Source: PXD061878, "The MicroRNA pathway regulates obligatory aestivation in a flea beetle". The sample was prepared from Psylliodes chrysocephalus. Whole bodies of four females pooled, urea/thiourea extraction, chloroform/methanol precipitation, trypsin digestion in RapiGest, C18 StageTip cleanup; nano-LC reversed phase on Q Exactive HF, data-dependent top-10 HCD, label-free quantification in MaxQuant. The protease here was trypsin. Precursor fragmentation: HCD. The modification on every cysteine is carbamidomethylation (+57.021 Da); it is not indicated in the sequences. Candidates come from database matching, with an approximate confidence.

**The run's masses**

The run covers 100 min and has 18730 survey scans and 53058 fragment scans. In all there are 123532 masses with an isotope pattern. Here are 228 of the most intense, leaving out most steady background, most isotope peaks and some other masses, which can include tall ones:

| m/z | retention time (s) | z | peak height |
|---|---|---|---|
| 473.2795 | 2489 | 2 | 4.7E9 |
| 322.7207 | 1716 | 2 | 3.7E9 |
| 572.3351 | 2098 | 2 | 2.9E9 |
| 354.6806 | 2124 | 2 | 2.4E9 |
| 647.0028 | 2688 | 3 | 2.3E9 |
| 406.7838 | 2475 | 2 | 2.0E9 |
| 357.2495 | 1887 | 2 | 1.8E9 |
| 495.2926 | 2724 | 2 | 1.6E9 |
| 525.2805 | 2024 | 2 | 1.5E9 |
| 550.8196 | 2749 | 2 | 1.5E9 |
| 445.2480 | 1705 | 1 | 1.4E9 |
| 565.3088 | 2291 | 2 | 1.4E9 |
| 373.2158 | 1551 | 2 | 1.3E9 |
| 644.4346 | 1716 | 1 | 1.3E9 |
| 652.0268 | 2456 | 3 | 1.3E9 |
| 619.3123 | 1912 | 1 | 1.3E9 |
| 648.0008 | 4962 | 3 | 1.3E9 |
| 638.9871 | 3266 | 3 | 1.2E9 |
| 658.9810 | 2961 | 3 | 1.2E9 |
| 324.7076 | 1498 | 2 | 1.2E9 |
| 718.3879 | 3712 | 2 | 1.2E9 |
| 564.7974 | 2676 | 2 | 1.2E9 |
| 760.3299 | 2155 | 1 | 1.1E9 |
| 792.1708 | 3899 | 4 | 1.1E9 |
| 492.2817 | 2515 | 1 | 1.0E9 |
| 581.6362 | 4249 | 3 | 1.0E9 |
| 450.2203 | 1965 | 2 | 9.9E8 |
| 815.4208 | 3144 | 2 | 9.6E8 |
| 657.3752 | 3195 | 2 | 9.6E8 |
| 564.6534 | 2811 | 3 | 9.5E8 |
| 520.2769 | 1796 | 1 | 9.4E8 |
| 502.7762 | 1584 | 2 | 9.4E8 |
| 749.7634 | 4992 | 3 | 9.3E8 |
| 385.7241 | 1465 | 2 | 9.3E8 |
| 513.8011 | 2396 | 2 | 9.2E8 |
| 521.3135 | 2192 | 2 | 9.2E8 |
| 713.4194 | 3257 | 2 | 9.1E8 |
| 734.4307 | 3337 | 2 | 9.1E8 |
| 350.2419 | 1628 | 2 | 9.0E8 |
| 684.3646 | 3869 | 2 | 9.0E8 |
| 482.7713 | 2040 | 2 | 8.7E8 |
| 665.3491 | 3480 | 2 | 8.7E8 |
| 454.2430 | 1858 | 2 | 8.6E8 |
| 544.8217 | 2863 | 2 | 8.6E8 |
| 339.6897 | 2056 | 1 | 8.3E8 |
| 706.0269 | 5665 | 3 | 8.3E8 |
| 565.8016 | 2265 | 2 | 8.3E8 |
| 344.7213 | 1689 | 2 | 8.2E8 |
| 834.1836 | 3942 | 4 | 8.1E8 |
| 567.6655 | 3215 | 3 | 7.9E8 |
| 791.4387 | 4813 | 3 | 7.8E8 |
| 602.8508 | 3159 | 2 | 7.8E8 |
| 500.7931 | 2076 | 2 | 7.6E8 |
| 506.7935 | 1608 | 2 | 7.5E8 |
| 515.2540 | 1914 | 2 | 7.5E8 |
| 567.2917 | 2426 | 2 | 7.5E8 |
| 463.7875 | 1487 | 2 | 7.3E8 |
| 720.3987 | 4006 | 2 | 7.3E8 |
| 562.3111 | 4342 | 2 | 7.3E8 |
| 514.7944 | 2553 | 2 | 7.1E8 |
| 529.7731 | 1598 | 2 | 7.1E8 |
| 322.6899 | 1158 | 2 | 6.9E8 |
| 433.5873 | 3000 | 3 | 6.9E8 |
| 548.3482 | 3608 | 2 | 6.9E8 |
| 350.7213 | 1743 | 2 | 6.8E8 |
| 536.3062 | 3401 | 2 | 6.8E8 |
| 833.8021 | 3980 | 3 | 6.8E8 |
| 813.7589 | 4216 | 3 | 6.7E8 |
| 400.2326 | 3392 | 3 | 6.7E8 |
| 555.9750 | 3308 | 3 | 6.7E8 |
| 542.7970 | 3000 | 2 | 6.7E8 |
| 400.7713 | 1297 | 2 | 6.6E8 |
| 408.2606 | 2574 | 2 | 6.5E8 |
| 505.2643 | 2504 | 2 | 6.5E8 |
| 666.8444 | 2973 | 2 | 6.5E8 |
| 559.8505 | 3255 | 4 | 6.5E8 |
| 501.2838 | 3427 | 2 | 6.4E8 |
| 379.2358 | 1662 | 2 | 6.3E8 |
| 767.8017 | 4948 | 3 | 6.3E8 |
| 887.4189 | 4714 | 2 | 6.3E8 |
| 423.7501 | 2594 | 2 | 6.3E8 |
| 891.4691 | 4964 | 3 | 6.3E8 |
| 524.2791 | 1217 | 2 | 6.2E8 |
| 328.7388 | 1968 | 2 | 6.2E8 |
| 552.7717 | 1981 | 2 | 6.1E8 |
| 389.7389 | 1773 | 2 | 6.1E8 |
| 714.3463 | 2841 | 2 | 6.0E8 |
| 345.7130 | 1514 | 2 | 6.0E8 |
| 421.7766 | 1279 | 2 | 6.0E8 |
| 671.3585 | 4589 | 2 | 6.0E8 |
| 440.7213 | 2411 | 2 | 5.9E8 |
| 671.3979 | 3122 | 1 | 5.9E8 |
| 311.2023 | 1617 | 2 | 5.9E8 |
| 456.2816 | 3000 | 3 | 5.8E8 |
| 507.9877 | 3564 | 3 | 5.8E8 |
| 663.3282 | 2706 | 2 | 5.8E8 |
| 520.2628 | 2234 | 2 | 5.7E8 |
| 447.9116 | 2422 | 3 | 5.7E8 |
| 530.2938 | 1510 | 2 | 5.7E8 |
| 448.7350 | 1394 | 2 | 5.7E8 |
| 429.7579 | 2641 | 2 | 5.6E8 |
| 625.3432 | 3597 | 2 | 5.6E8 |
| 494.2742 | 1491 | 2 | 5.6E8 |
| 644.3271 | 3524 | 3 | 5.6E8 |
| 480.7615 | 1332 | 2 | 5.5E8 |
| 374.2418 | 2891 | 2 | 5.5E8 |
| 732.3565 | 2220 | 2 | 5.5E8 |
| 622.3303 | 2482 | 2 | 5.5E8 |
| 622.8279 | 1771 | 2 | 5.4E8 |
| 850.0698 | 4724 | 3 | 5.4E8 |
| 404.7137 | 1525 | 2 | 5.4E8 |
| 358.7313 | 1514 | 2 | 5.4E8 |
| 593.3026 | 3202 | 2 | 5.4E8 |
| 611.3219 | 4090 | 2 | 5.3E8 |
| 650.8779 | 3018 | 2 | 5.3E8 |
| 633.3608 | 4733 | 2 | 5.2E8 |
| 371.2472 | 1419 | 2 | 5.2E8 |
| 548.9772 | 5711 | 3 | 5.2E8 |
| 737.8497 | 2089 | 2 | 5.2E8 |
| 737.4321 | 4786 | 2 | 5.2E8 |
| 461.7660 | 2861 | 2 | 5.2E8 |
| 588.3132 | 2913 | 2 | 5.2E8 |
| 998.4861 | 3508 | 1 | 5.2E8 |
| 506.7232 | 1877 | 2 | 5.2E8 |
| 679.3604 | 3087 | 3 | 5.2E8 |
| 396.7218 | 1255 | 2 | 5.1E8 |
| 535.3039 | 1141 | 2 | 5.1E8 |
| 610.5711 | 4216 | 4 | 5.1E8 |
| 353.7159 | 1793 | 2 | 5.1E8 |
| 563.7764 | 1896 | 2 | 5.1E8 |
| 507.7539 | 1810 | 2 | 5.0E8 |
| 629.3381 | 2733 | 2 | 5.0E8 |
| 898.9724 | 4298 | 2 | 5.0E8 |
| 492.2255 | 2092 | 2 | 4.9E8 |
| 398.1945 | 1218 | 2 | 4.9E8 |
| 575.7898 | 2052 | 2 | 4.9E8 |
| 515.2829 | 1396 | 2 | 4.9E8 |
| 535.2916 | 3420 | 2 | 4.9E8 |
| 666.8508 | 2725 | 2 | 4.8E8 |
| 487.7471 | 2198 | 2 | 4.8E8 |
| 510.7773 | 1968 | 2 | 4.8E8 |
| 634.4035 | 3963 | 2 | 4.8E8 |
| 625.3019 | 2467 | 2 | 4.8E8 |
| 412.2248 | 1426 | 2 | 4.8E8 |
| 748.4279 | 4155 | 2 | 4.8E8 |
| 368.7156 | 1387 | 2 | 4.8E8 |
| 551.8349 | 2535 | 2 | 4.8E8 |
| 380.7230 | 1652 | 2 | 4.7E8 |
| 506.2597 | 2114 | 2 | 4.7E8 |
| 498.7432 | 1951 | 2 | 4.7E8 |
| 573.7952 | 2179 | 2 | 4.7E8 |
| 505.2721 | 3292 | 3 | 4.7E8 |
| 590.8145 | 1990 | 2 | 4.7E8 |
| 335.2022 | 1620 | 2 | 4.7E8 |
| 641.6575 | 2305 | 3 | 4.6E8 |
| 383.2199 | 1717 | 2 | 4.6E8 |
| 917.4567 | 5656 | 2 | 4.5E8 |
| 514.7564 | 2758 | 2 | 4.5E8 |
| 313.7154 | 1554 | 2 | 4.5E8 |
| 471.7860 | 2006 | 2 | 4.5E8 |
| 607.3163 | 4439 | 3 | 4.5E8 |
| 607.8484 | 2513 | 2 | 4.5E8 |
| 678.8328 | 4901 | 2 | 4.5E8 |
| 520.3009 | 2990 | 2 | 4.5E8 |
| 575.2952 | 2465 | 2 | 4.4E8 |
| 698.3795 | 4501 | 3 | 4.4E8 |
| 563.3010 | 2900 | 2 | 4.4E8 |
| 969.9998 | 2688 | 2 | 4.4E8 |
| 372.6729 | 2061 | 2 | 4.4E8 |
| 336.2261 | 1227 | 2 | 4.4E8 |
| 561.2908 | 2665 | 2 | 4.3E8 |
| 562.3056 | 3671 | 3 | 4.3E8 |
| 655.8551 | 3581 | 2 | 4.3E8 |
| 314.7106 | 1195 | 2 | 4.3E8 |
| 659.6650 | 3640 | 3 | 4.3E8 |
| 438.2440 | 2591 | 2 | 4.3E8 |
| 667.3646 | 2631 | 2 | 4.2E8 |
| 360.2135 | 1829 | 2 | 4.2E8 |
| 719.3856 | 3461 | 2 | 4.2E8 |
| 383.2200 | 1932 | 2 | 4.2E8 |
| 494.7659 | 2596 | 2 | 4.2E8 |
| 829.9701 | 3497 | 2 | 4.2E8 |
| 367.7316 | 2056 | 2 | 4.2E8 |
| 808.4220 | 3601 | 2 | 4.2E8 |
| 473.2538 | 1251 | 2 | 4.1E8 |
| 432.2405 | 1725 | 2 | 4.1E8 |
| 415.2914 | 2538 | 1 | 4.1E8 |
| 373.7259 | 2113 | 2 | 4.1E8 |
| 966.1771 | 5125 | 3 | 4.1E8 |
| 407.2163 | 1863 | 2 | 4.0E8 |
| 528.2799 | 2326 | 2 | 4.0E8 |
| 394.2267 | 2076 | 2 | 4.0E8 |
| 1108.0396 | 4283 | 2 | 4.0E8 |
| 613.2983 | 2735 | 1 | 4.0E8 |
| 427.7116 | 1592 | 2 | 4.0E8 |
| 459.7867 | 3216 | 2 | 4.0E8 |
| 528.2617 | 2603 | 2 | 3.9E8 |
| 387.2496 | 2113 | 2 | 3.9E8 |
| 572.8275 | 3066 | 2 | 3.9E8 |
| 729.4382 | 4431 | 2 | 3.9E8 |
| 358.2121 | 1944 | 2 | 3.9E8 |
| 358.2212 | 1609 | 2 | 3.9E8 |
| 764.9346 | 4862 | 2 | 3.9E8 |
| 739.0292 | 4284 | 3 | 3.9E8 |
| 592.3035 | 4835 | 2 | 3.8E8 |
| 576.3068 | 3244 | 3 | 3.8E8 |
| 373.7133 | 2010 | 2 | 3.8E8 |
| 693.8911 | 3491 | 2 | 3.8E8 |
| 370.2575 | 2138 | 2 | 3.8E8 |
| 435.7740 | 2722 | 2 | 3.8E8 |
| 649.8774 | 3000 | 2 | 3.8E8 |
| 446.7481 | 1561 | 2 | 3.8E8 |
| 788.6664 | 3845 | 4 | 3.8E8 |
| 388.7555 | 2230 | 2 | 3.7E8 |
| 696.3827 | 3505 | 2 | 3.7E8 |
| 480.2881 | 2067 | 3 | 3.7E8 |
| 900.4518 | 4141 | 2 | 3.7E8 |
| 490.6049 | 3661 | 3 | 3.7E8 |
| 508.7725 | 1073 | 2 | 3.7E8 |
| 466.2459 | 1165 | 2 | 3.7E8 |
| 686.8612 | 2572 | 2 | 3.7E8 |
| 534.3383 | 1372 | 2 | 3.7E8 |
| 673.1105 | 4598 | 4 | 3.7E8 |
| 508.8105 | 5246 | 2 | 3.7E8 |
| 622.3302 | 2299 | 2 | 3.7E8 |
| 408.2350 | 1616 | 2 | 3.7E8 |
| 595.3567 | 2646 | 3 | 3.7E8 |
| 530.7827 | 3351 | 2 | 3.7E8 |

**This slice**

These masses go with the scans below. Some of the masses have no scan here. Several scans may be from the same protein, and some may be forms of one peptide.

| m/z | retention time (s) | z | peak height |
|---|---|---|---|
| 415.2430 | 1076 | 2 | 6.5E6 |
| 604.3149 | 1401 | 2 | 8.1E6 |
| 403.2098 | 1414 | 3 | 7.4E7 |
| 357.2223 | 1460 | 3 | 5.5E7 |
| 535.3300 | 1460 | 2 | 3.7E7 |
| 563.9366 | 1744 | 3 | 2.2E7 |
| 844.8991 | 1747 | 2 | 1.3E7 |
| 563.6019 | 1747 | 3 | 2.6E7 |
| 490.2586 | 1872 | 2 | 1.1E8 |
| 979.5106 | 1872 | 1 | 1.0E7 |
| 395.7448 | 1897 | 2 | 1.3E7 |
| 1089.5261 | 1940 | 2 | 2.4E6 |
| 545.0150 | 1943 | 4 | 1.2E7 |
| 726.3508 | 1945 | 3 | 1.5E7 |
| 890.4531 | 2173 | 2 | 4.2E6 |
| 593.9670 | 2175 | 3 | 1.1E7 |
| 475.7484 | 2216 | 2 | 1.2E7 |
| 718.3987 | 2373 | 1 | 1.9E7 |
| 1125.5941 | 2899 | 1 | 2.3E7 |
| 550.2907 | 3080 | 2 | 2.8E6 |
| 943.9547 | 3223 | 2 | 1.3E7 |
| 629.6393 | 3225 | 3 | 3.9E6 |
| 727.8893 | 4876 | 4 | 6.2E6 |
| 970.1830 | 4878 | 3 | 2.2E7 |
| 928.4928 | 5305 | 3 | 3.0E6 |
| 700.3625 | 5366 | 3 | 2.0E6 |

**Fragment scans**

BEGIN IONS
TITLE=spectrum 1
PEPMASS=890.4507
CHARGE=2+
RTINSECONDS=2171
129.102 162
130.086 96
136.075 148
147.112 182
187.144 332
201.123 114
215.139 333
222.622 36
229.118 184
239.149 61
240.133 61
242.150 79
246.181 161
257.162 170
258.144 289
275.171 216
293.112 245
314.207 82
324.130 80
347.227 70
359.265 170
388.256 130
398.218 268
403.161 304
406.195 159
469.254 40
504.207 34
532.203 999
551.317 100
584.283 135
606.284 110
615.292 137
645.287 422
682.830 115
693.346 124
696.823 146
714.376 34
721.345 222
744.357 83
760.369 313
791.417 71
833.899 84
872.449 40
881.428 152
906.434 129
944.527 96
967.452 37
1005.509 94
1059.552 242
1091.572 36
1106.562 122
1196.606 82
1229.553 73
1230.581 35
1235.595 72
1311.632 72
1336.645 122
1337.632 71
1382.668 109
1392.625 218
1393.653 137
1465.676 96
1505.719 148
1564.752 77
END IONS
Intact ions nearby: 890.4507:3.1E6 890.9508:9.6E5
Top candidate: IFHADHPFTYYIQK
How sure: secure, 99%
From: Serpin domain-containing protein (PSYICH_LOCUS9329, A0A9P0GCA1)
Fragment annotation: {"y1": 147.11, "y2": 275.17, "y3": 388.26, "y4": 551.32, "y5": 714.38, "y8": 1059.55, "y9": 1196.61, "y10": 1311.63, "y11": 1382.67, "y12(2+)": 760.37, "y13(2+)": 833.90, "b3": 398.22, "b4": 469.25, "b5": 584.28, "b6": 721.35, "b10": 1229.55, "b10(2+)": 615.29, "b11": 1392.63, "b11(2+)": 696.82, "b12": 1505.72, "y1-H2O": 129.10, "y1-NH3": 130.09, "y2-H2O": 257.16, "y2-NH3": 258.14, "y11-H2O(2+)": 682.83, "b10-H2O(2+)": 606.28, "b12-H2O(2+)": 744.36, "a6": 693.35, "parent-H2O(2+)": 881.43, "int(IQ)": 242.15, "int(HAD)": 324.13, "Imm-Y": 136.08}

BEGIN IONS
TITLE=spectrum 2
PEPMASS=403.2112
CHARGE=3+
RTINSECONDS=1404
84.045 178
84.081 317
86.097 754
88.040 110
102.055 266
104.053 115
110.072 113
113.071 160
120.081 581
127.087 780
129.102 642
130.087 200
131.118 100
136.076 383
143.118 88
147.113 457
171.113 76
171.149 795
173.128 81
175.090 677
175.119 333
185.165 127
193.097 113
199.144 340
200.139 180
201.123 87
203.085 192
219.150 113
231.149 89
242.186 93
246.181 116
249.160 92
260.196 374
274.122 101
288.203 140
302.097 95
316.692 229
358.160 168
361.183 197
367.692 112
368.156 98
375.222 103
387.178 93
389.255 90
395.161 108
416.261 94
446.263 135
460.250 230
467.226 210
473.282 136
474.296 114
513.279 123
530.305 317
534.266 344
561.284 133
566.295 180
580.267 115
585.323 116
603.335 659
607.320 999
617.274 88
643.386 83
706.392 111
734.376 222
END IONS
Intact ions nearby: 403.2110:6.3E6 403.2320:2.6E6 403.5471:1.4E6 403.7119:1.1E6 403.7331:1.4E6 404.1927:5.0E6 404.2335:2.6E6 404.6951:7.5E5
Top candidate: KIFEEDADLK
How sure: secure, 99%
From: Serpin domain-containing protein (PSYICH_LOCUS9329, A0A9P0GCA1)
Fragment annotation: {"y1": 147.11, "y2": 260.20, "y3": 375.22, "y4": 446.26, "y5": 561.28, "b2": 242.19, "b3": 389.26, "y1-H2O": 129.10, "y1-NH3": 130.09, "Imm-E-H2O": 84.05, "Imm-K-NH3": 84.08, "Imm-L/I": 86.10, "Imm-D": 88.04, "Imm-E": 102.06, "Imm-F": 120.08}

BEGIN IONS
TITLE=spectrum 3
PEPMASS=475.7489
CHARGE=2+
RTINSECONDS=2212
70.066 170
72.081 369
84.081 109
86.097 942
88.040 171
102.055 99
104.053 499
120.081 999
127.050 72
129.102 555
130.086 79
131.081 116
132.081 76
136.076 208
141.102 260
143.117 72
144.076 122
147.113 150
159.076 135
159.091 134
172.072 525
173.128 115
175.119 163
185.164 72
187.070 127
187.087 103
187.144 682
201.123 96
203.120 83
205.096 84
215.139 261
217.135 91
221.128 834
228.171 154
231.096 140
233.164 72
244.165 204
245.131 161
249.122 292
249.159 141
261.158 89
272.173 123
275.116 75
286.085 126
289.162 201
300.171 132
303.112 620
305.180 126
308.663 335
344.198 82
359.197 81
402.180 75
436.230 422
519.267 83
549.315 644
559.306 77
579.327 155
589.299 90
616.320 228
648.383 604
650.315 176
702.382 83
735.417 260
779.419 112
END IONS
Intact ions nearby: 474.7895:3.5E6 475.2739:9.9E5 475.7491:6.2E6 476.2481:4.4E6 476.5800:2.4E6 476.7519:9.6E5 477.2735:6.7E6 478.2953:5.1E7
Top candidate: NGMVLFGGR
How sure: secure, 99%
From: Serpin domain-containing protein (PSYICH_LOCUS9329, A0A9P0GCA1)
Fragment annotation: {"y1": 175.12, "y3": 289.16, "y4": 436.23, "y5": 549.32, "y6": 648.38, "y7": 779.42, "b2": 172.07, "b3": 303.11, "b4": 402.18, "b3-NH3": 286.09, "a2": 144.08, "a3": 275.12, "int(FG)": 205.10, "int(LF-CO)": 233.16, "int(LF)": 261.16, "int(MVL)": 344.20, "Imm-V": 72.08, "Imm-L/I": 86.10, "Imm-M": 104.05, "Imm-F": 120.08}

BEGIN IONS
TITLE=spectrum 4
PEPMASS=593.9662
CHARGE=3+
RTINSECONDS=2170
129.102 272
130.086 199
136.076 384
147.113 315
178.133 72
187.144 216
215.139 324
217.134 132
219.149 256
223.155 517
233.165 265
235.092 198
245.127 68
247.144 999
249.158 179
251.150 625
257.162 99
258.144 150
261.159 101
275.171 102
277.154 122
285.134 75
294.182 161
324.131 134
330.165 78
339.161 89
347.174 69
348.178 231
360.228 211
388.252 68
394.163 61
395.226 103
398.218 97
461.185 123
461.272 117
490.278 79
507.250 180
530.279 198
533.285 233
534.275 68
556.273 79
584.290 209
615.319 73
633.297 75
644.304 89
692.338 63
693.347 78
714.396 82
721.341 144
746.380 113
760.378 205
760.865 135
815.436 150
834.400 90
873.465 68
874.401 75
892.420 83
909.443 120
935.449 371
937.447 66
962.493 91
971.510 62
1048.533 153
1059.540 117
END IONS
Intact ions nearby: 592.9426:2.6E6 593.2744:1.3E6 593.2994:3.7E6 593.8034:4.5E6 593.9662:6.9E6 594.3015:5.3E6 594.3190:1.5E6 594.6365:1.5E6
The same neutral mass as scan 1, in a different charge state and at about the same time. Shared peaks include scan 1's b3, b5, b6, y1, y2, y3, y8 and y12(2+).
Top candidate: IFHADHPFTYYIQK
How sure: secure, 99%
From: Serpin domain-containing protein (PSYICH_LOCUS9329, A0A9P0GCA1)
Fragment annotation: {"y1": 147.11, "y2": 275.17, "y3": 388.25, "y5": 714.40, "y6": 815.44, "y7": 962.49, "y8": 1059.54, "y8(2+)": 530.28, "y12(2+)": 760.38, "y12(3+)": 507.25, "y13(3+)": 556.27, "b2": 261.16, "b3": 398.22, "b5": 584.29, "b6": 721.34, "y1-H2O": 129.10, "y1-NH3": 130.09, "y2-H2O": 257.16, "y2-NH3": 258.14, "a2": 233.17, "a6": 693.35, "int(HAD)": 324.13, "int(HADH)": 461.19, "Imm-Y": 136.08}

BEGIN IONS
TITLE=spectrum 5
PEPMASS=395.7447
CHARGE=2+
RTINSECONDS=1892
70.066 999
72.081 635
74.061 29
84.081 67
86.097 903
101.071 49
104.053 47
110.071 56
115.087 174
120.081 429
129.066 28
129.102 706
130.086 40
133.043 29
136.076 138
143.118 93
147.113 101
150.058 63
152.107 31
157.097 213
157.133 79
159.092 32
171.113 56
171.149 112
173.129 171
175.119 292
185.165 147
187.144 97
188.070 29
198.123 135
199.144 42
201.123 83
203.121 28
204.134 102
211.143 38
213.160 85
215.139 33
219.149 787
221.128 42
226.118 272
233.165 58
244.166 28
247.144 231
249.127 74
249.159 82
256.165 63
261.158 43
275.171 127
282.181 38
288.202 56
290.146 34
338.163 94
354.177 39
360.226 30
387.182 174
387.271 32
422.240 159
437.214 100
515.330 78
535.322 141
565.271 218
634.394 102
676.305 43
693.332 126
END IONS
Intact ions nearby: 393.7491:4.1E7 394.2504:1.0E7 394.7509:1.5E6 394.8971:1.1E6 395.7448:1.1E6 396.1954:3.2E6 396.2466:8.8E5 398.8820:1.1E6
Top candidate: GVVLFAGK
How sure: secure, 99%
From: a variant or close relative of Serpin domain-containing protein (PSYICH_LOCUS9329, A0A9P0GCA1)
Fragment annotation: {"y1": 147.11, "y2": 204.13, "y3": 275.17, "y4": 422.24, "y5": 535.32, "y6": 634.39, "b2": 157.10, "b3": 256.17, "y1-NH3": 130.09, "a2": 129.10, "int(VLF)": 360.23, "Imm-V": 72.08, "Imm-K-NH3": 84.08, "Imm-L/I": 86.10, "Imm-F": 120.08}

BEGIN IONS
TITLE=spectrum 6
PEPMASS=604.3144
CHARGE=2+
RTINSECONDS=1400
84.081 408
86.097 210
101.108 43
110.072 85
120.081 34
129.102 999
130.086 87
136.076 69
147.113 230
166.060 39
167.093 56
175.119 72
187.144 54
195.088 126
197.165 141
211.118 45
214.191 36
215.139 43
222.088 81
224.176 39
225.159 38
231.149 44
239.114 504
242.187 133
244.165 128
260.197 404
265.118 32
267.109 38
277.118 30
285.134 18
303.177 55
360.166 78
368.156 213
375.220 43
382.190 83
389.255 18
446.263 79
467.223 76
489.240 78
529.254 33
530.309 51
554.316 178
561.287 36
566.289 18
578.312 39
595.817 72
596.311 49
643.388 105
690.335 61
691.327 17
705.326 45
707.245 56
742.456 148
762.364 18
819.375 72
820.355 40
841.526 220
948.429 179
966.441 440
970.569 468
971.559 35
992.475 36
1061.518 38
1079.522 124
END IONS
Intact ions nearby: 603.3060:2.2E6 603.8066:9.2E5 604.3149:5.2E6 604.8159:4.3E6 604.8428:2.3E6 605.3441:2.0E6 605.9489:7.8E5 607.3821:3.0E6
The same neutral mass as scan 2, at another charge and at about the same time. Shared peaks include scan 2's b2, b3, y1, y2, y3, y4 and y5.
Top candidate: KIFEEDADLK
How sure: secure, 99%
From: Serpin domain-containing protein (PSYICH_LOCUS9329, A0A9P0GCA1)
Fragment annotation: {"y1": 147.11, "y2": 260.20, "y3": 375.22, "y4": 446.26, "y5": 561.29, "y6": 690.34, "y7": 819.38, "y8": 966.44, "y9": 1079.52, "b2": 242.19, "b3": 389.26, "b6": 762.36, "b8": 948.43, "b9": 1061.52, "y1-H2O": 129.10, "y1-NH3": 130.09, "b2-H2O": 224.18, "b2-NH3": 225.16, "a1": 101.11, "a2": 214.19, "Imm-K-NH3": 84.08, "Imm-L/I": 86.10, "Imm-F": 120.08}
Apparently also in the isolation window: THEVVLNLQR [z=2] - y1 175.12, b2 239.11, y2 303.18, b3 368.16, b4 467.22, b5 566.29, y5 643.39, y6 742.46, y7 841.53, y8 970.57

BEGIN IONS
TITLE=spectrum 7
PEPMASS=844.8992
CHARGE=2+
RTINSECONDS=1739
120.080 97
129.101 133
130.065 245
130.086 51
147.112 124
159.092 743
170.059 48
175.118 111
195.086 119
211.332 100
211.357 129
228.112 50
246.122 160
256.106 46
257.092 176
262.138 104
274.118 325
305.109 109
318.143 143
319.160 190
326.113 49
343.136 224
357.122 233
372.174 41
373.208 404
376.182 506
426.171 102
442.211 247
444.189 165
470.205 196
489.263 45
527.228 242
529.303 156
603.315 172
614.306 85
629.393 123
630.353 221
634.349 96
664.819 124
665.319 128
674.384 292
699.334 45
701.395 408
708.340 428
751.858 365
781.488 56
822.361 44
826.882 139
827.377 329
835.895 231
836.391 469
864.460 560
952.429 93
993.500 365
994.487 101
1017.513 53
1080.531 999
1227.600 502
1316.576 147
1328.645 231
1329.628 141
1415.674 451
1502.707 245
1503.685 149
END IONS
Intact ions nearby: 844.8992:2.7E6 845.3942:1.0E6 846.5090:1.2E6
Top candidate: WSSTFSEYATRPEK
How sure: secure, 99%
From: Serpin domain-containing protein (PSYICH_LOCUS9329, A0A9P0GCA1)
Fragment annotation: {"y1": 147.11, "y3": 373.21, "y4": 529.30, "y5": 630.35, "y6": 701.40, "y7": 864.46, "y8": 993.50, "y9": 1080.53, "y10": 1227.60, "y10(2+)": 614.31, "y11": 1328.65, "y11(2+)": 664.82, "y12": 1415.67, "y12(2+)": 708.34, "y13": 1502.71, "y13(2+)": 751.86, "b2": 274.12, "b11": 1316.58, "y1-H2O": 129.10, "y1-NH3": 130.09, "y12-H2O(2+)": 699.33, "b2-H2O": 256.11, "b3-H2O": 343.14, "b4-H2O": 444.19, "a2": 246.12, "parent-H2O(2+)": 835.90, "parent-NH3(2+)": 836.39, "Imm-F": 120.08, "Imm-W": 159.09, "y11(2+) 13C": 665.32}

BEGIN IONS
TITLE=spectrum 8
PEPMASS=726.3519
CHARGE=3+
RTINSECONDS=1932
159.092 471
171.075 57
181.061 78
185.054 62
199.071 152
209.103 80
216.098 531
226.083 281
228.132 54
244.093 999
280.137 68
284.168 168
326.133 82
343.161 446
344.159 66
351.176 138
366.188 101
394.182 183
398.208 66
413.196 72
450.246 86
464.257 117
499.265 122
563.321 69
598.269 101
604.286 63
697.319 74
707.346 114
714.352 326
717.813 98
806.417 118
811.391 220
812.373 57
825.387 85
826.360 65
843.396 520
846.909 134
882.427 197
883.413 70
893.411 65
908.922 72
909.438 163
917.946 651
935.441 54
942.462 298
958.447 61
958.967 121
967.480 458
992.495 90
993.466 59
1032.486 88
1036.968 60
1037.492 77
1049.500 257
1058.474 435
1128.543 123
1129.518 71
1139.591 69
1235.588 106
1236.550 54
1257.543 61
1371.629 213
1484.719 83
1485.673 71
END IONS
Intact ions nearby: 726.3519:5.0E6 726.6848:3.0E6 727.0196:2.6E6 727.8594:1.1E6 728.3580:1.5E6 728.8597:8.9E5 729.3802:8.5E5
Top candidate: NEVAAAHINEWVESQTNHK
How sure: secure, 99%
From: Serpin domain-containing protein (PSYICH_LOCUS9329, A0A9P0GCA1)
Fragment annotation: {"y4": 499.27, "y6": 714.35, "y7": 843.40, "y8": 942.46, "y9": 1128.54, "y11": 1371.63, "y12": 1484.72, "y13(2+)": 811.39, "y14(2+)": 846.91, "y15(2+)": 882.43, "y16(2+)": 917.95, "y17(2+)": 967.48, "b2": 244.09, "b3": 343.16, "b8": 806.42, "b10": 1049.50, "b11": 1235.59, "y7-H2O": 825.39, "y7-H2O(2+)": 413.20, "y16-NH3(2+)": 909.44, "y17-NH3(2+)": 958.97, "b2-H2O": 226.08, "b3-NH3": 326.13, "a2": 216.10, "int(AH)": 209.10, "int(QTN)": 344.16, "int(AAAH)": 351.18, "Imm-W": 159.09}

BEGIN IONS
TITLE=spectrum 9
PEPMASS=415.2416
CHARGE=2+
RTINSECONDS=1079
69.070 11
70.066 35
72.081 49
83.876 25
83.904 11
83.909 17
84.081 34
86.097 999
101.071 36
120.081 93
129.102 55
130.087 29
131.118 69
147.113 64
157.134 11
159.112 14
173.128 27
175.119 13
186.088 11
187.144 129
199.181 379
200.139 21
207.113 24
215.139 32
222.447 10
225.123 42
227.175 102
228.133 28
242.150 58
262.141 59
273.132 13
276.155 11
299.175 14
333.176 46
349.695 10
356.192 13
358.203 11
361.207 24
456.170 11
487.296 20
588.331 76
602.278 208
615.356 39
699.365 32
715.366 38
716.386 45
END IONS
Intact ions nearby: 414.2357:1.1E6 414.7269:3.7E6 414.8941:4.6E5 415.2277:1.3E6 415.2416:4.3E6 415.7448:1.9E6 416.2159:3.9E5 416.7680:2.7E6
Top candidate: IQNLVDK
How sure: secure, 99%
From: Serpin domain-containing protein (PSYICH_LOCUS9329, A0A9P0GCA1)
Fragment annotation: {"y1": 147.11, "y2": 262.14, "y3": 361.21, "y5": 588.33, "y6": 716.39, "b2": 242.15, "b3": 356.19, "y1-H2O": 129.10, "y1-NH3": 130.09, "y6-NH3": 699.37, "y6-H2O(2+)": 349.70, "b2-NH3": 225.12, "int(NL-CO)": 200.14, "int(NL)": 228.13, "Imm-V": 72.08, "Imm-K-NH3": 84.08, "Imm-L/I": 86.10, "Imm-Q": 101.07}

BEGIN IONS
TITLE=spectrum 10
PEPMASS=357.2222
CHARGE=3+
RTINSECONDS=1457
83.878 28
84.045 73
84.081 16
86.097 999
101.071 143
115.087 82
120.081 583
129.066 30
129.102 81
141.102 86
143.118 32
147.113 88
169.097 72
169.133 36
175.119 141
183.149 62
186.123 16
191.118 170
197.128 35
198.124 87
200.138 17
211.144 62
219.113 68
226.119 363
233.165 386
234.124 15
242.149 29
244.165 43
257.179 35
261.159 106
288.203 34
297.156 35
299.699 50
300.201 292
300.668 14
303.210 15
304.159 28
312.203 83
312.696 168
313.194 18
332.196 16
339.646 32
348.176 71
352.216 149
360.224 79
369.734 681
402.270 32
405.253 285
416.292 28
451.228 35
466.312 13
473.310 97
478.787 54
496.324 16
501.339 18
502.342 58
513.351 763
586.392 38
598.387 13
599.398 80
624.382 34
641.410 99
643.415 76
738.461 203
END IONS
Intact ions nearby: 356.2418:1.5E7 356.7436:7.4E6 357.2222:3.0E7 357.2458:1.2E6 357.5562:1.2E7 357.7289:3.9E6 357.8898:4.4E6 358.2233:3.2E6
Top candidate: LFAPQPLKR
How sure: secure, 99%
From: Serpin domain-containing protein (PSYICH_LOCUS9329, A0A9P0GCA1)
Fragment annotation: {"y1": 175.12, "y2": 303.21, "y4": 513.35, "y4(2+)": 257.18, "y5": 641.41, "y6": 738.46, "y6(2+)": 369.73, "y7(2+)": 405.25, "y8(2+)": 478.79, "b2": 261.16, "b3": 332.20, "y3-NH3(2+)": 200.14, "y4-NH3": 496.32, "y5-NH3": 624.38, "y5-NH3(2+)": 312.70, "a2": 233.17, "int(AP-CO)": 141.10, "int(AP)": 169.10, "int(PL-CO)": 183.15, "int(FA-CO)": 191.12, "int(PQ-CO)": 198.12, "int(PL)": 211.14, "int(FA)": 219.11, "int(PQ)": 226.12, "int(APQ)": 297.16, "Imm-Q-NH3": 84.05, "Imm-K-NH3": 84.08, "Imm-L/I": 86.10, "Imm-Q": 101.07, "Imm-F": 120.08}

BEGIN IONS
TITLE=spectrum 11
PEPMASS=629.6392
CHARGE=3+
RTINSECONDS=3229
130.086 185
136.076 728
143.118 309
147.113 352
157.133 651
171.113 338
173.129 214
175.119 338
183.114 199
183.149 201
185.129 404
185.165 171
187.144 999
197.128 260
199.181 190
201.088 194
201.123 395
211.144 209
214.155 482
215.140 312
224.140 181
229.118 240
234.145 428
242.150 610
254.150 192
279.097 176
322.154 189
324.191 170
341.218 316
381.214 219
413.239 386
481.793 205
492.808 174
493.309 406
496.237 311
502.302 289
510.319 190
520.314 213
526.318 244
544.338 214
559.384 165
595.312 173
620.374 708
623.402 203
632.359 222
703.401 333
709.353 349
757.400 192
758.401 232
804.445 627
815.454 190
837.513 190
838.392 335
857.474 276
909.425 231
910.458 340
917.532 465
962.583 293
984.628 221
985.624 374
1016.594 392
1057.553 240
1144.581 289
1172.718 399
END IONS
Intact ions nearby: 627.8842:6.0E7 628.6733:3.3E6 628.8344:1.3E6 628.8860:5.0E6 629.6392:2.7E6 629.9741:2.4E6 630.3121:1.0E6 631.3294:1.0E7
Top candidate: IAVEIYDSSAENVDFSK
How sure: secure, 99%
From: Serpin domain-containing protein (PSYICH_LOCUS9329, A0A9P0GCA1)
Fragment annotation: {"y1": 147.11, "y2": 234.15, "y3": 381.21, "y4": 496.24, "y5": 595.31, "y6": 709.35, "y7": 838.39, "y8": 909.43, "b2": 185.13, "b4": 413.24, "b5": 526.32, "y1-NH3": 130.09, "a2": 157.13, "Imm-Y": 136.08}

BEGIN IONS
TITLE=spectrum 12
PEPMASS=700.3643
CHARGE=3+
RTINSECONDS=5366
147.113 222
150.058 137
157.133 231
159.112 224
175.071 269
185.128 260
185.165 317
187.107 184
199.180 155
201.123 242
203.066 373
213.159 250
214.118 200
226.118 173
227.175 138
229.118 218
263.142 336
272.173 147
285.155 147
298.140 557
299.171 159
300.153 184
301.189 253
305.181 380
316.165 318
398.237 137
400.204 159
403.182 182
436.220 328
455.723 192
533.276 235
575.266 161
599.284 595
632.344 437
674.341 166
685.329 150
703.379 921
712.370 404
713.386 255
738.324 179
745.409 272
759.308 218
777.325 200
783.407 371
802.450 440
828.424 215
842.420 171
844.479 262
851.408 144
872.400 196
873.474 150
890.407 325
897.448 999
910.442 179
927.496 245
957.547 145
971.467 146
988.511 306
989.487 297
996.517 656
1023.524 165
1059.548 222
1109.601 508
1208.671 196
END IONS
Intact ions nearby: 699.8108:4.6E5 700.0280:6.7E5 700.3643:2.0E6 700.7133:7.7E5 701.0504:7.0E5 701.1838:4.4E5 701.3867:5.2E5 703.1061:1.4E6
Top candidate: DSLSSDTALVLVNALYMSAK isolated at M+1
How sure: secure, 99%
From: Serpin domain-containing protein (PSYICH_LOCUS9329, A0A9P0GCA1)
Fragment annotation: {"y1": 147.11, "y3": 305.18, "y4": 436.22, "y5": 599.28, "y6": 712.37, "y7": 783.41, "y8": 897.45, "y9": 996.52, "y10": 1109.60, "y11": 1208.67, "b2": 203.07, "b4": 403.18, "b8": 777.33, "b9": 890.41, "y2-NH3": 201.12, "b3-H2O": 298.14, "b8-H2O": 759.31, "b9-H2O": 872.40, "b10-H2O": 971.47, "a2": 175.07, "int(AL-CO)": 157.13, "int(AL)": 185.13, "int(LV-CO)": 185.17, "int(LV)": 213.16, "int(VN)": 214.12, "int(VNA)": 285.16, "int(NAL)": 299.17, "int(LVNA)": 398.24}

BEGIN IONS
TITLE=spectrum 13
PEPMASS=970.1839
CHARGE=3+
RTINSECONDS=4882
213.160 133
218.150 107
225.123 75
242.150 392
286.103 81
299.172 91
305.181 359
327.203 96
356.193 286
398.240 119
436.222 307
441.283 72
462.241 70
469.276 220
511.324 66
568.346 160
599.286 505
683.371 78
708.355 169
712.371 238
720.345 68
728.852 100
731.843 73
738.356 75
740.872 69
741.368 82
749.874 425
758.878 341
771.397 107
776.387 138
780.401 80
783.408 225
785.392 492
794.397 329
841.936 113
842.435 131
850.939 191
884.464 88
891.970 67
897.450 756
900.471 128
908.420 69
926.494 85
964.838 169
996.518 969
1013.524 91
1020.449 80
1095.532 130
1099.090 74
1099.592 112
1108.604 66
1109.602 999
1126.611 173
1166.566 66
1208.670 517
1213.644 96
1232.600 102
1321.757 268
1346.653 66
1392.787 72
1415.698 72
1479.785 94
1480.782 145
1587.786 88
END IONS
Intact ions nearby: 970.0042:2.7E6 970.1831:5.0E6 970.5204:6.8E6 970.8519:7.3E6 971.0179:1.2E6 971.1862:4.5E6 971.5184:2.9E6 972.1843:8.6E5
Top candidate: IQNLVDKDSLSSDTALVLVNALYMSAK
How sure: secure, 99%
From: Serpin domain-containing protein (PSYICH_LOCUS9329, A0A9P0GCA1)
Fragment annotation: {"y2": 218.15, "y3": 305.18, "y4": 436.22, "y5": 599.29, "y6": 712.37, "y7": 783.41, "y8": 897.45, "y9": 996.52, "y10": 1109.60, "y11": 1208.67, "y12": 1321.76, "y13": 1392.79, "y17(2+)": 891.97, "b2": 242.15, "b3": 356.19, "b4": 469.28, "b5": 568.35, "b6": 683.37, "b8": 926.49, "b9": 1013.52, "b10": 1126.61, "b11": 1213.64, "b13": 1415.70, "b13(2+)": 708.36, "b14(2+)": 758.88, "b15": 1587.79, "b15(2+)": 794.40, "b16(2+)": 850.94, "b17(2+)": 900.47, "b21(2+)": 1099.09, "b2-NH3": 225.12, "b10-H2O": 1108.60, "b14-H2O(2+)": 749.87, "b15-H2O(2+)": 785.39, "b16-H2O(2+)": 841.94, "a4": 441.28, "int(LV)": 213.16, "int(NAL)": 299.17, "int(NLV)": 327.20, "int(LVNA)": 398.24, "b16-H2O(2+) 13C": 842.44, "b21(2+) 13C": 1099.59}

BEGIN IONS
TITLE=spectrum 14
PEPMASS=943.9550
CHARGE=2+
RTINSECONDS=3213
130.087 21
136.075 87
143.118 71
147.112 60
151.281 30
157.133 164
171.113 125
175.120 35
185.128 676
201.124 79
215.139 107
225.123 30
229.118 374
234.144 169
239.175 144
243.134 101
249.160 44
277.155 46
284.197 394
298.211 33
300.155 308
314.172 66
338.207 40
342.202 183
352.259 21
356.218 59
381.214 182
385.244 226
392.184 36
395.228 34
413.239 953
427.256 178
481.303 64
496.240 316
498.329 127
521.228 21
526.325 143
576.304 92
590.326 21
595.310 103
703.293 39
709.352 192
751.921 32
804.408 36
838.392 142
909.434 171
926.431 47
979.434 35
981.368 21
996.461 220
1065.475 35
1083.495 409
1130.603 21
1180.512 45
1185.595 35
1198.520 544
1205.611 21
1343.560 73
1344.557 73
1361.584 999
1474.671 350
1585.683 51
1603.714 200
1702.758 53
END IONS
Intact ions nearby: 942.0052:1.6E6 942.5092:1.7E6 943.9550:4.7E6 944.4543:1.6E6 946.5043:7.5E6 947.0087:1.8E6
The same neutral mass as scan 11, in a different charge state and at about the same time. The peaks in common include that scan's y1, y2, y3, y4, y5, y6, y7 and y8.
Top candidate: IAVEIYDSSAENVDFSK
How sure: secure, 99%
From: Serpin domain-containing protein (PSYICH_LOCUS9329, A0A9P0GCA1)
Fragment annotation: {"y1": 147.11, "y2": 234.14, "y3": 381.21, "y4": 496.24, "y5": 595.31, "y6": 709.35, "y7": 838.39, "y8": 909.43, "y9": 996.46, "y10": 1083.50, "y11": 1198.52, "y12": 1361.58, "y13": 1474.67, "y14": 1603.71, "b2": 185.13, "b3": 284.20, "b4": 413.24, "b5": 526.33, "b7": 804.41, "y1-NH3": 130.09, "y9-NH3": 979.43, "y10-H2O": 1065.48, "y11-H2O": 1180.51, "y12-NH3": 1344.56, "b4-H2O": 395.23, "a2": 157.13, "a4": 385.24, "a5": 498.33, "int(AV-CO)": 143.12, "int(AV)": 171.11, "int(VE-CO)": 201.12, "int(EI-CO)": 215.14, "int(EI-H2O)": 225.12, "int(VE)": 229.12, "int(EI)": 243.13, "int(IY-CO)": 249.16, "int(IY)": 277.16, "int(AVE)": 300.16, "int(VEI)": 342.20, "int(IYD)": 392.18, "int(EIYD)": 521.23, "Imm-Y": 136.08}

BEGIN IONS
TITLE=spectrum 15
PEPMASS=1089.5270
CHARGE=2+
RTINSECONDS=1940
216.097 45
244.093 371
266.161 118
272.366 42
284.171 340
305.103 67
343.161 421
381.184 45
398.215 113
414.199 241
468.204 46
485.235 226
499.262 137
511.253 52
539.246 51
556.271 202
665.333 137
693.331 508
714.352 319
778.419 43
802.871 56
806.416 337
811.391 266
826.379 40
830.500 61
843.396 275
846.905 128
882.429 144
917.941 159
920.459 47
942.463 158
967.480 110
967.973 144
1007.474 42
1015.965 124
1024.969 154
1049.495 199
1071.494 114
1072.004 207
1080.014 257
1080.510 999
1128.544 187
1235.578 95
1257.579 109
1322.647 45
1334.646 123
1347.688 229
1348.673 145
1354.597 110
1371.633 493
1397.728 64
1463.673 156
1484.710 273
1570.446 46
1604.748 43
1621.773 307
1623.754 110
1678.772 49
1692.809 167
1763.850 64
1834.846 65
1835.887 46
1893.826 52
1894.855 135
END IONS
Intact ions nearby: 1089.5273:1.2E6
Top candidate: NEVAAAHINEWVESQTNHK isolated at M+1
How sure: secure, 99%
From: Serpin domain-containing protein (PSYICH_LOCUS9329, A0A9P0GCA1)
Fragment annotation: {"y2": 284.17, "y3": 398.22, "y4": 499.26, "y6": 714.35, "y7": 843.40, "y8": 942.46, "y9": 1128.54, "y10": 1257.58, "y11": 1371.63, "y12": 1484.71, "y13": 1621.77, "y13(2+)": 811.39, "y14": 1692.81, "y14(2+)": 846.91, "y15": 1763.85, "y15(2+)": 882.43, "y16(2+)": 917.94, "y17(2+)": 967.48, "b2": 244.09, "b3": 343.16, "b4": 414.20, "b5": 485.24, "b6": 556.27, "b7": 693.33, "b8": 806.42, "b9": 920.46, "b10": 1049.50, "b11": 1235.58, "b12": 1334.65, "b15": 1678.77, "b18(2+)": 1015.97, "y2-H2O": 266.16, "y3-NH3": 381.18, "y11-NH3": 1354.60, "y13-NH3": 1604.75, "y13-NH3(2+)": 802.87, "b5-NH3": 468.20, "b6-NH3": 539.25, "a2": 216.10, "a7": 665.33, "a8": 778.42, "parent-H2O(2+)": 1080.01, "parent-NH3(2+)": 1080.51, "y17(2+) 13C": 967.97}

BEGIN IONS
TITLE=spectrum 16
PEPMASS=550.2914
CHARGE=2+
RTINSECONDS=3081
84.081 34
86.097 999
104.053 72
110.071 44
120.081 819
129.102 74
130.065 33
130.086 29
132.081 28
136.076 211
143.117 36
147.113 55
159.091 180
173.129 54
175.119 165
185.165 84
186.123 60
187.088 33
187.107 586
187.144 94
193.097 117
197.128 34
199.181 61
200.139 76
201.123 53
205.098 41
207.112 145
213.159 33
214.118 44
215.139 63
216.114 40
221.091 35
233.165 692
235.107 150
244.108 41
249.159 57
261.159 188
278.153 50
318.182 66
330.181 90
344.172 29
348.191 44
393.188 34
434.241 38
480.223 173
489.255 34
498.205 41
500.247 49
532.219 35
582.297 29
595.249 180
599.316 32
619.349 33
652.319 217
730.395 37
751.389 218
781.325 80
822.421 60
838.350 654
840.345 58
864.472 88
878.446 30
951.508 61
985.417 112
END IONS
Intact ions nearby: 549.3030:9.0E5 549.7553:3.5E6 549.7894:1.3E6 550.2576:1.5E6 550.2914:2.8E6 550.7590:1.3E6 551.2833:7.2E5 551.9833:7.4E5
Top candidate: FSIVYQWR isolated at M+1
How sure: secure, 99%
From: Uncharacterized protein (PSYICH_LOCUS9629, A0A9P0CRR5)
Fragment annotation: {"y1": 175.12, "y3": 489.26, "y4": 652.32, "y5": 751.39, "y6": 864.47, "y7": 951.51, "b2": 235.11, "b3": 348.19, "y2-NH3": 344.17, "b3-H2O": 330.18, "a2": 207.11, "int(SI-CO)": 173.13, "int(IV-CO)": 185.17, "int(SI)": 201.12, "int(IV)": 213.16, "Imm-L/I": 86.10, "Imm-F": 120.08, "Imm-Y": 136.08, "Imm-W": 159.09}

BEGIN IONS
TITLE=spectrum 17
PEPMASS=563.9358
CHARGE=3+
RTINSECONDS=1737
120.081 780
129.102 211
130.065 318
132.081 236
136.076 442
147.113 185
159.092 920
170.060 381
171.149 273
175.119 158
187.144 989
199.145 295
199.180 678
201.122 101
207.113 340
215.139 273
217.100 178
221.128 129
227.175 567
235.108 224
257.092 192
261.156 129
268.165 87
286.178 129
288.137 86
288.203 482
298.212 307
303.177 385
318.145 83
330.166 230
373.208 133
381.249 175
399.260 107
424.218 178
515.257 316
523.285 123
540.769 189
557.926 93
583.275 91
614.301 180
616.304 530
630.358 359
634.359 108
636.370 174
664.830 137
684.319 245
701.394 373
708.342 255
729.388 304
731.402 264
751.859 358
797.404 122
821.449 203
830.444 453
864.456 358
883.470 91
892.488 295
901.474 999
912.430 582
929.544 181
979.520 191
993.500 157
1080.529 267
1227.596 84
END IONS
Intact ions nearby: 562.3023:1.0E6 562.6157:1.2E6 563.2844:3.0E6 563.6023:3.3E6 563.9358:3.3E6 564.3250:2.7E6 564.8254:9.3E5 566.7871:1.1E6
Top candidate: WSSTFSEYATRPEK isolated at M+1
How sure: secure, 99%
From: Serpin domain-containing protein (PSYICH_LOCUS9329, A0A9P0GCA1)
Fragment annotation: {"y1": 147.11, "y3": 373.21, "y5": 630.36, "y6": 701.39, "y7": 864.46, "y8": 993.50, "y9": 1080.53, "y9(2+)": 540.77, "y10": 1227.60, "y10(2+)": 614.30, "y11(2+)": 664.83, "y12(2+)": 708.34, "y13(2+)": 751.86, "y1-H2O": 129.10, "y7-NH3(2+)": 424.22, "parent-NH3(3+)": 557.93, "Imm-F": 120.08, "Imm-Y": 136.08, "Imm-W": 159.09}

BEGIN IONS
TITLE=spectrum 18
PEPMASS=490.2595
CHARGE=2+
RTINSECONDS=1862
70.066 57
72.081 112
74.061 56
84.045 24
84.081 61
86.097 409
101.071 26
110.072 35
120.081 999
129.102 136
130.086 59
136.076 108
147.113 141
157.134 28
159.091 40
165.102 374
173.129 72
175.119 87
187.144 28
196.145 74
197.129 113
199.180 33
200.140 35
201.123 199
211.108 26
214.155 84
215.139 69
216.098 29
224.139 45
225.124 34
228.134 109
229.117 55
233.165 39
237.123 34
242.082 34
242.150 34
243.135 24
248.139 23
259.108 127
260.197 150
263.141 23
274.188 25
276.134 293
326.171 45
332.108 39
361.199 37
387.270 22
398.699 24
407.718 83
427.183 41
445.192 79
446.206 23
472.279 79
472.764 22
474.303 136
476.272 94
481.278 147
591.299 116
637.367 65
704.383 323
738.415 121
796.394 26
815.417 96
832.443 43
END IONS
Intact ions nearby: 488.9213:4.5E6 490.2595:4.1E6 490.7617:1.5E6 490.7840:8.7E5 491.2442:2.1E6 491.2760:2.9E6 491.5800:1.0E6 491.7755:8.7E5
Top candidate: FQIDSEIK
How sure: probable, 95%
From: Serpin domain-containing protein (PSYICH_LOCUS9329, A0A9P0GCA1)
Fragment annotation: {"y1": 147.11, "y2": 260.20, "y4": 476.27, "y5": 591.30, "y6": 704.38, "y7": 832.44, "b2": 276.13, "y1-H2O": 129.10, "y1-NH3": 130.09, "y7-NH3": 815.42, "y7-H2O(2+)": 407.72, "b2-NH3": 259.11, "a2": 248.14, "int(ID-CO)": 201.12, "int(QI-CO)": 214.16, "int(EI-CO)": 215.14, "int(EI-H2O)": 225.12, "int(ID)": 229.12, "int(QI)": 242.15, "int(EI)": 243.14, "int(DSE)": 332.11, "int(IDSE)": 445.19, "Imm-E-H2O": 84.05, "Imm-K-NH3": 84.08, "Imm-L/I": 86.10, "Imm-Q": 101.07, "Imm-F": 120.08}

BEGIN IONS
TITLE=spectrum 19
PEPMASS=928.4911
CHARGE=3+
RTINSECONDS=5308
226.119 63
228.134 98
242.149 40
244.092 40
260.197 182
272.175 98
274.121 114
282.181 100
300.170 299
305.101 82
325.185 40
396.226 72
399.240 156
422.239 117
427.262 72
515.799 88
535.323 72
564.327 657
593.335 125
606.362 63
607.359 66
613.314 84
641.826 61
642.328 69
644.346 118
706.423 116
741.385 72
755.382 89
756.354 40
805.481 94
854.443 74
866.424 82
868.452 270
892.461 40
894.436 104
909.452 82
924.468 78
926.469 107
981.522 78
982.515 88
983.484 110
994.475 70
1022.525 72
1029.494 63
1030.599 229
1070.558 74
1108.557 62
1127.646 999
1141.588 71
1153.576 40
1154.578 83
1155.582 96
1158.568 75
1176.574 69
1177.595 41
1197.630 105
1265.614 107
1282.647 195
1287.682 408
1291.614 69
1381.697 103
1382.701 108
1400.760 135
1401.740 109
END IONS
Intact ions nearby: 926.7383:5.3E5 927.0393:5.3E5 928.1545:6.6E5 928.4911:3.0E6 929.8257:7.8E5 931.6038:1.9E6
Top candidate: LWVLDNGQLDAGVICPPQVLAFDLK isolated at M+2
How sure: secure, 99%
From: Uncharacterized protein (PSYICH_LOCUS9629, A0A9P0CRR5)
Fragment annotation: {"y2": 260.20, "y5": 593.34, "y6": 706.42, "y7": 805.48, "y9": 1030.60, "y9(2+)": 515.80, "y10": 1127.65, "y10(2+)": 564.33, "y11": 1287.68, "y11(2+)": 644.35, "y12": 1400.76, "b2": 300.17, "b3": 399.24, "b6": 741.39, "b8": 926.47, "b10": 1154.58, "b12": 1282.65, "b13": 1381.70, "b8-NH3": 909.45, "b9-NH3": 1022.53, "b12-NH3": 1265.61, "a2": 272.18, "int(PQ)": 226.12, "int(QV)": 228.13, "int(QL)": 242.15, "int(DAG)": 244.09, "int(IC)": 274.12, "int(PQV)": 325.19, "int(PPQV)": 422.24, "int(PPQVL)": 535.32, "int(PPQVLA)": 606.36, "b10 13C": 1155.58, "b13 13C": 1382.70}

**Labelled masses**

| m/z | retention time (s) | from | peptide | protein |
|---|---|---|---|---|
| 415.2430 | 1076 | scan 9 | IQNLVDK | Serpin domain-containing protein (A0A9P0GCA1) |
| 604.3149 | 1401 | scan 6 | KIFEEDADLK | Serpin domain-containing protein (A0A9P0GCA1) |
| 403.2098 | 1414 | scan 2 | KIFEEDADLK | Serpin domain-containing protein (A0A9P0GCA1) |
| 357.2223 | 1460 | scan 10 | LFAPQPLKR | Serpin domain-containing protein (A0A9P0GCA1) |
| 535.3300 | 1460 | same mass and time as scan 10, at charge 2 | LFAPQPLKR | Serpin domain-containing protein (A0A9P0GCA1) |
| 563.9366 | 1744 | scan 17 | WSSTFSEYATRPEK isolated at M+1 | Serpin domain-containing protein (A0A9P0GCA1) |
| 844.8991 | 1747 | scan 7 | WSSTFSEYATRPEK | Serpin domain-containing protein (A0A9P0GCA1) |
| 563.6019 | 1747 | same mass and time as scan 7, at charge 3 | WSSTFSEYATRPEK | Serpin domain-containing protein (A0A9P0GCA1) |
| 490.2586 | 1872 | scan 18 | FQIDSEIK | Serpin domain-containing protein (A0A9P0GCA1) |
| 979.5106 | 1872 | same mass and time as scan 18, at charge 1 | FQIDSEIK | Serpin domain-containing protein (A0A9P0GCA1) |
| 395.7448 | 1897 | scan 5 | GVVLFAGK | a variant or close relative of Serpin domain-containing protein (A0A9P0GCA1) |
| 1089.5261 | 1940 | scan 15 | NEVAAAHINEWVESQTNHK isolated at M+1 | Serpin domain-containing protein (A0A9P0GCA1) |
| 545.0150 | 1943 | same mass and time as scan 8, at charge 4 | NEVAAAHINEWVESQTNHK | Serpin domain-containing protein (A0A9P0GCA1) |
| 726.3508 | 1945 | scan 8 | NEVAAAHINEWVESQTNHK | Serpin domain-containing protein (A0A9P0GCA1) |
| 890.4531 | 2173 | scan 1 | IFHADHPFTYYIQK | Serpin domain-containing protein (A0A9P0GCA1) |
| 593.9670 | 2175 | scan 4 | IFHADHPFTYYIQK | Serpin domain-containing protein (A0A9P0GCA1) |
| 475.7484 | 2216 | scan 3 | NGMVLFGGR | Serpin domain-containing protein (A0A9P0GCA1) |
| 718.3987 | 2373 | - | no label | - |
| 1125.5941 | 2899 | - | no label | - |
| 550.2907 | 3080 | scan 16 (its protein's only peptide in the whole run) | FSIVYQWR isolated at M+1 | Uncharacterized protein (A0A9P0CRR5) (rests on one peptide) |
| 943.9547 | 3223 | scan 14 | IAVEIYDSSAENVDFSK | Serpin domain-containing protein (A0A9P0GCA1) |
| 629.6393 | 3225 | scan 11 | IAVEIYDSSAENVDFSK | Serpin domain-containing protein (A0A9P0GCA1) |
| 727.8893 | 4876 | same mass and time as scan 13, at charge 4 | IQNLVDKDSLSSDTALVLVNALYMSAK | Serpin domain-containing protein (A0A9P0GCA1) |
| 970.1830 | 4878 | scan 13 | IQNLVDKDSLSSDTALVLVNALYMSAK | Serpin domain-containing protein (A0A9P0GCA1) |
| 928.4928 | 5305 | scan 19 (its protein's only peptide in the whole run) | LWVLDNGQLDAGVICPPQVLAFDLK isolated at M+2 | Uncharacterized protein (A0A9P0CRR5) (rests on one peptide) |
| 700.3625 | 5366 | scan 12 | DSLSSDTALVLVNALYMSAK isolated at M+1 | Serpin domain-containing protein (A0A9P0GCA1) |

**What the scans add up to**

- Scans 1, 2, 3, 4, 5, 6, 7, 8, 9, 10, 11, 12, 13, 14, 15, 17 and 18: 12 peptides of Serpin domain-containing protein (PSYICH_LOCUS9329, A0A9P0GCA1) or of its close relatives.
- Scans 16 and 19: 2 peptides of Uncharacterized protein (PSYICH_LOCUS9629, A0A9P0CRR5). These scans cover residues 60-67 and 173-197 of its 475 residues.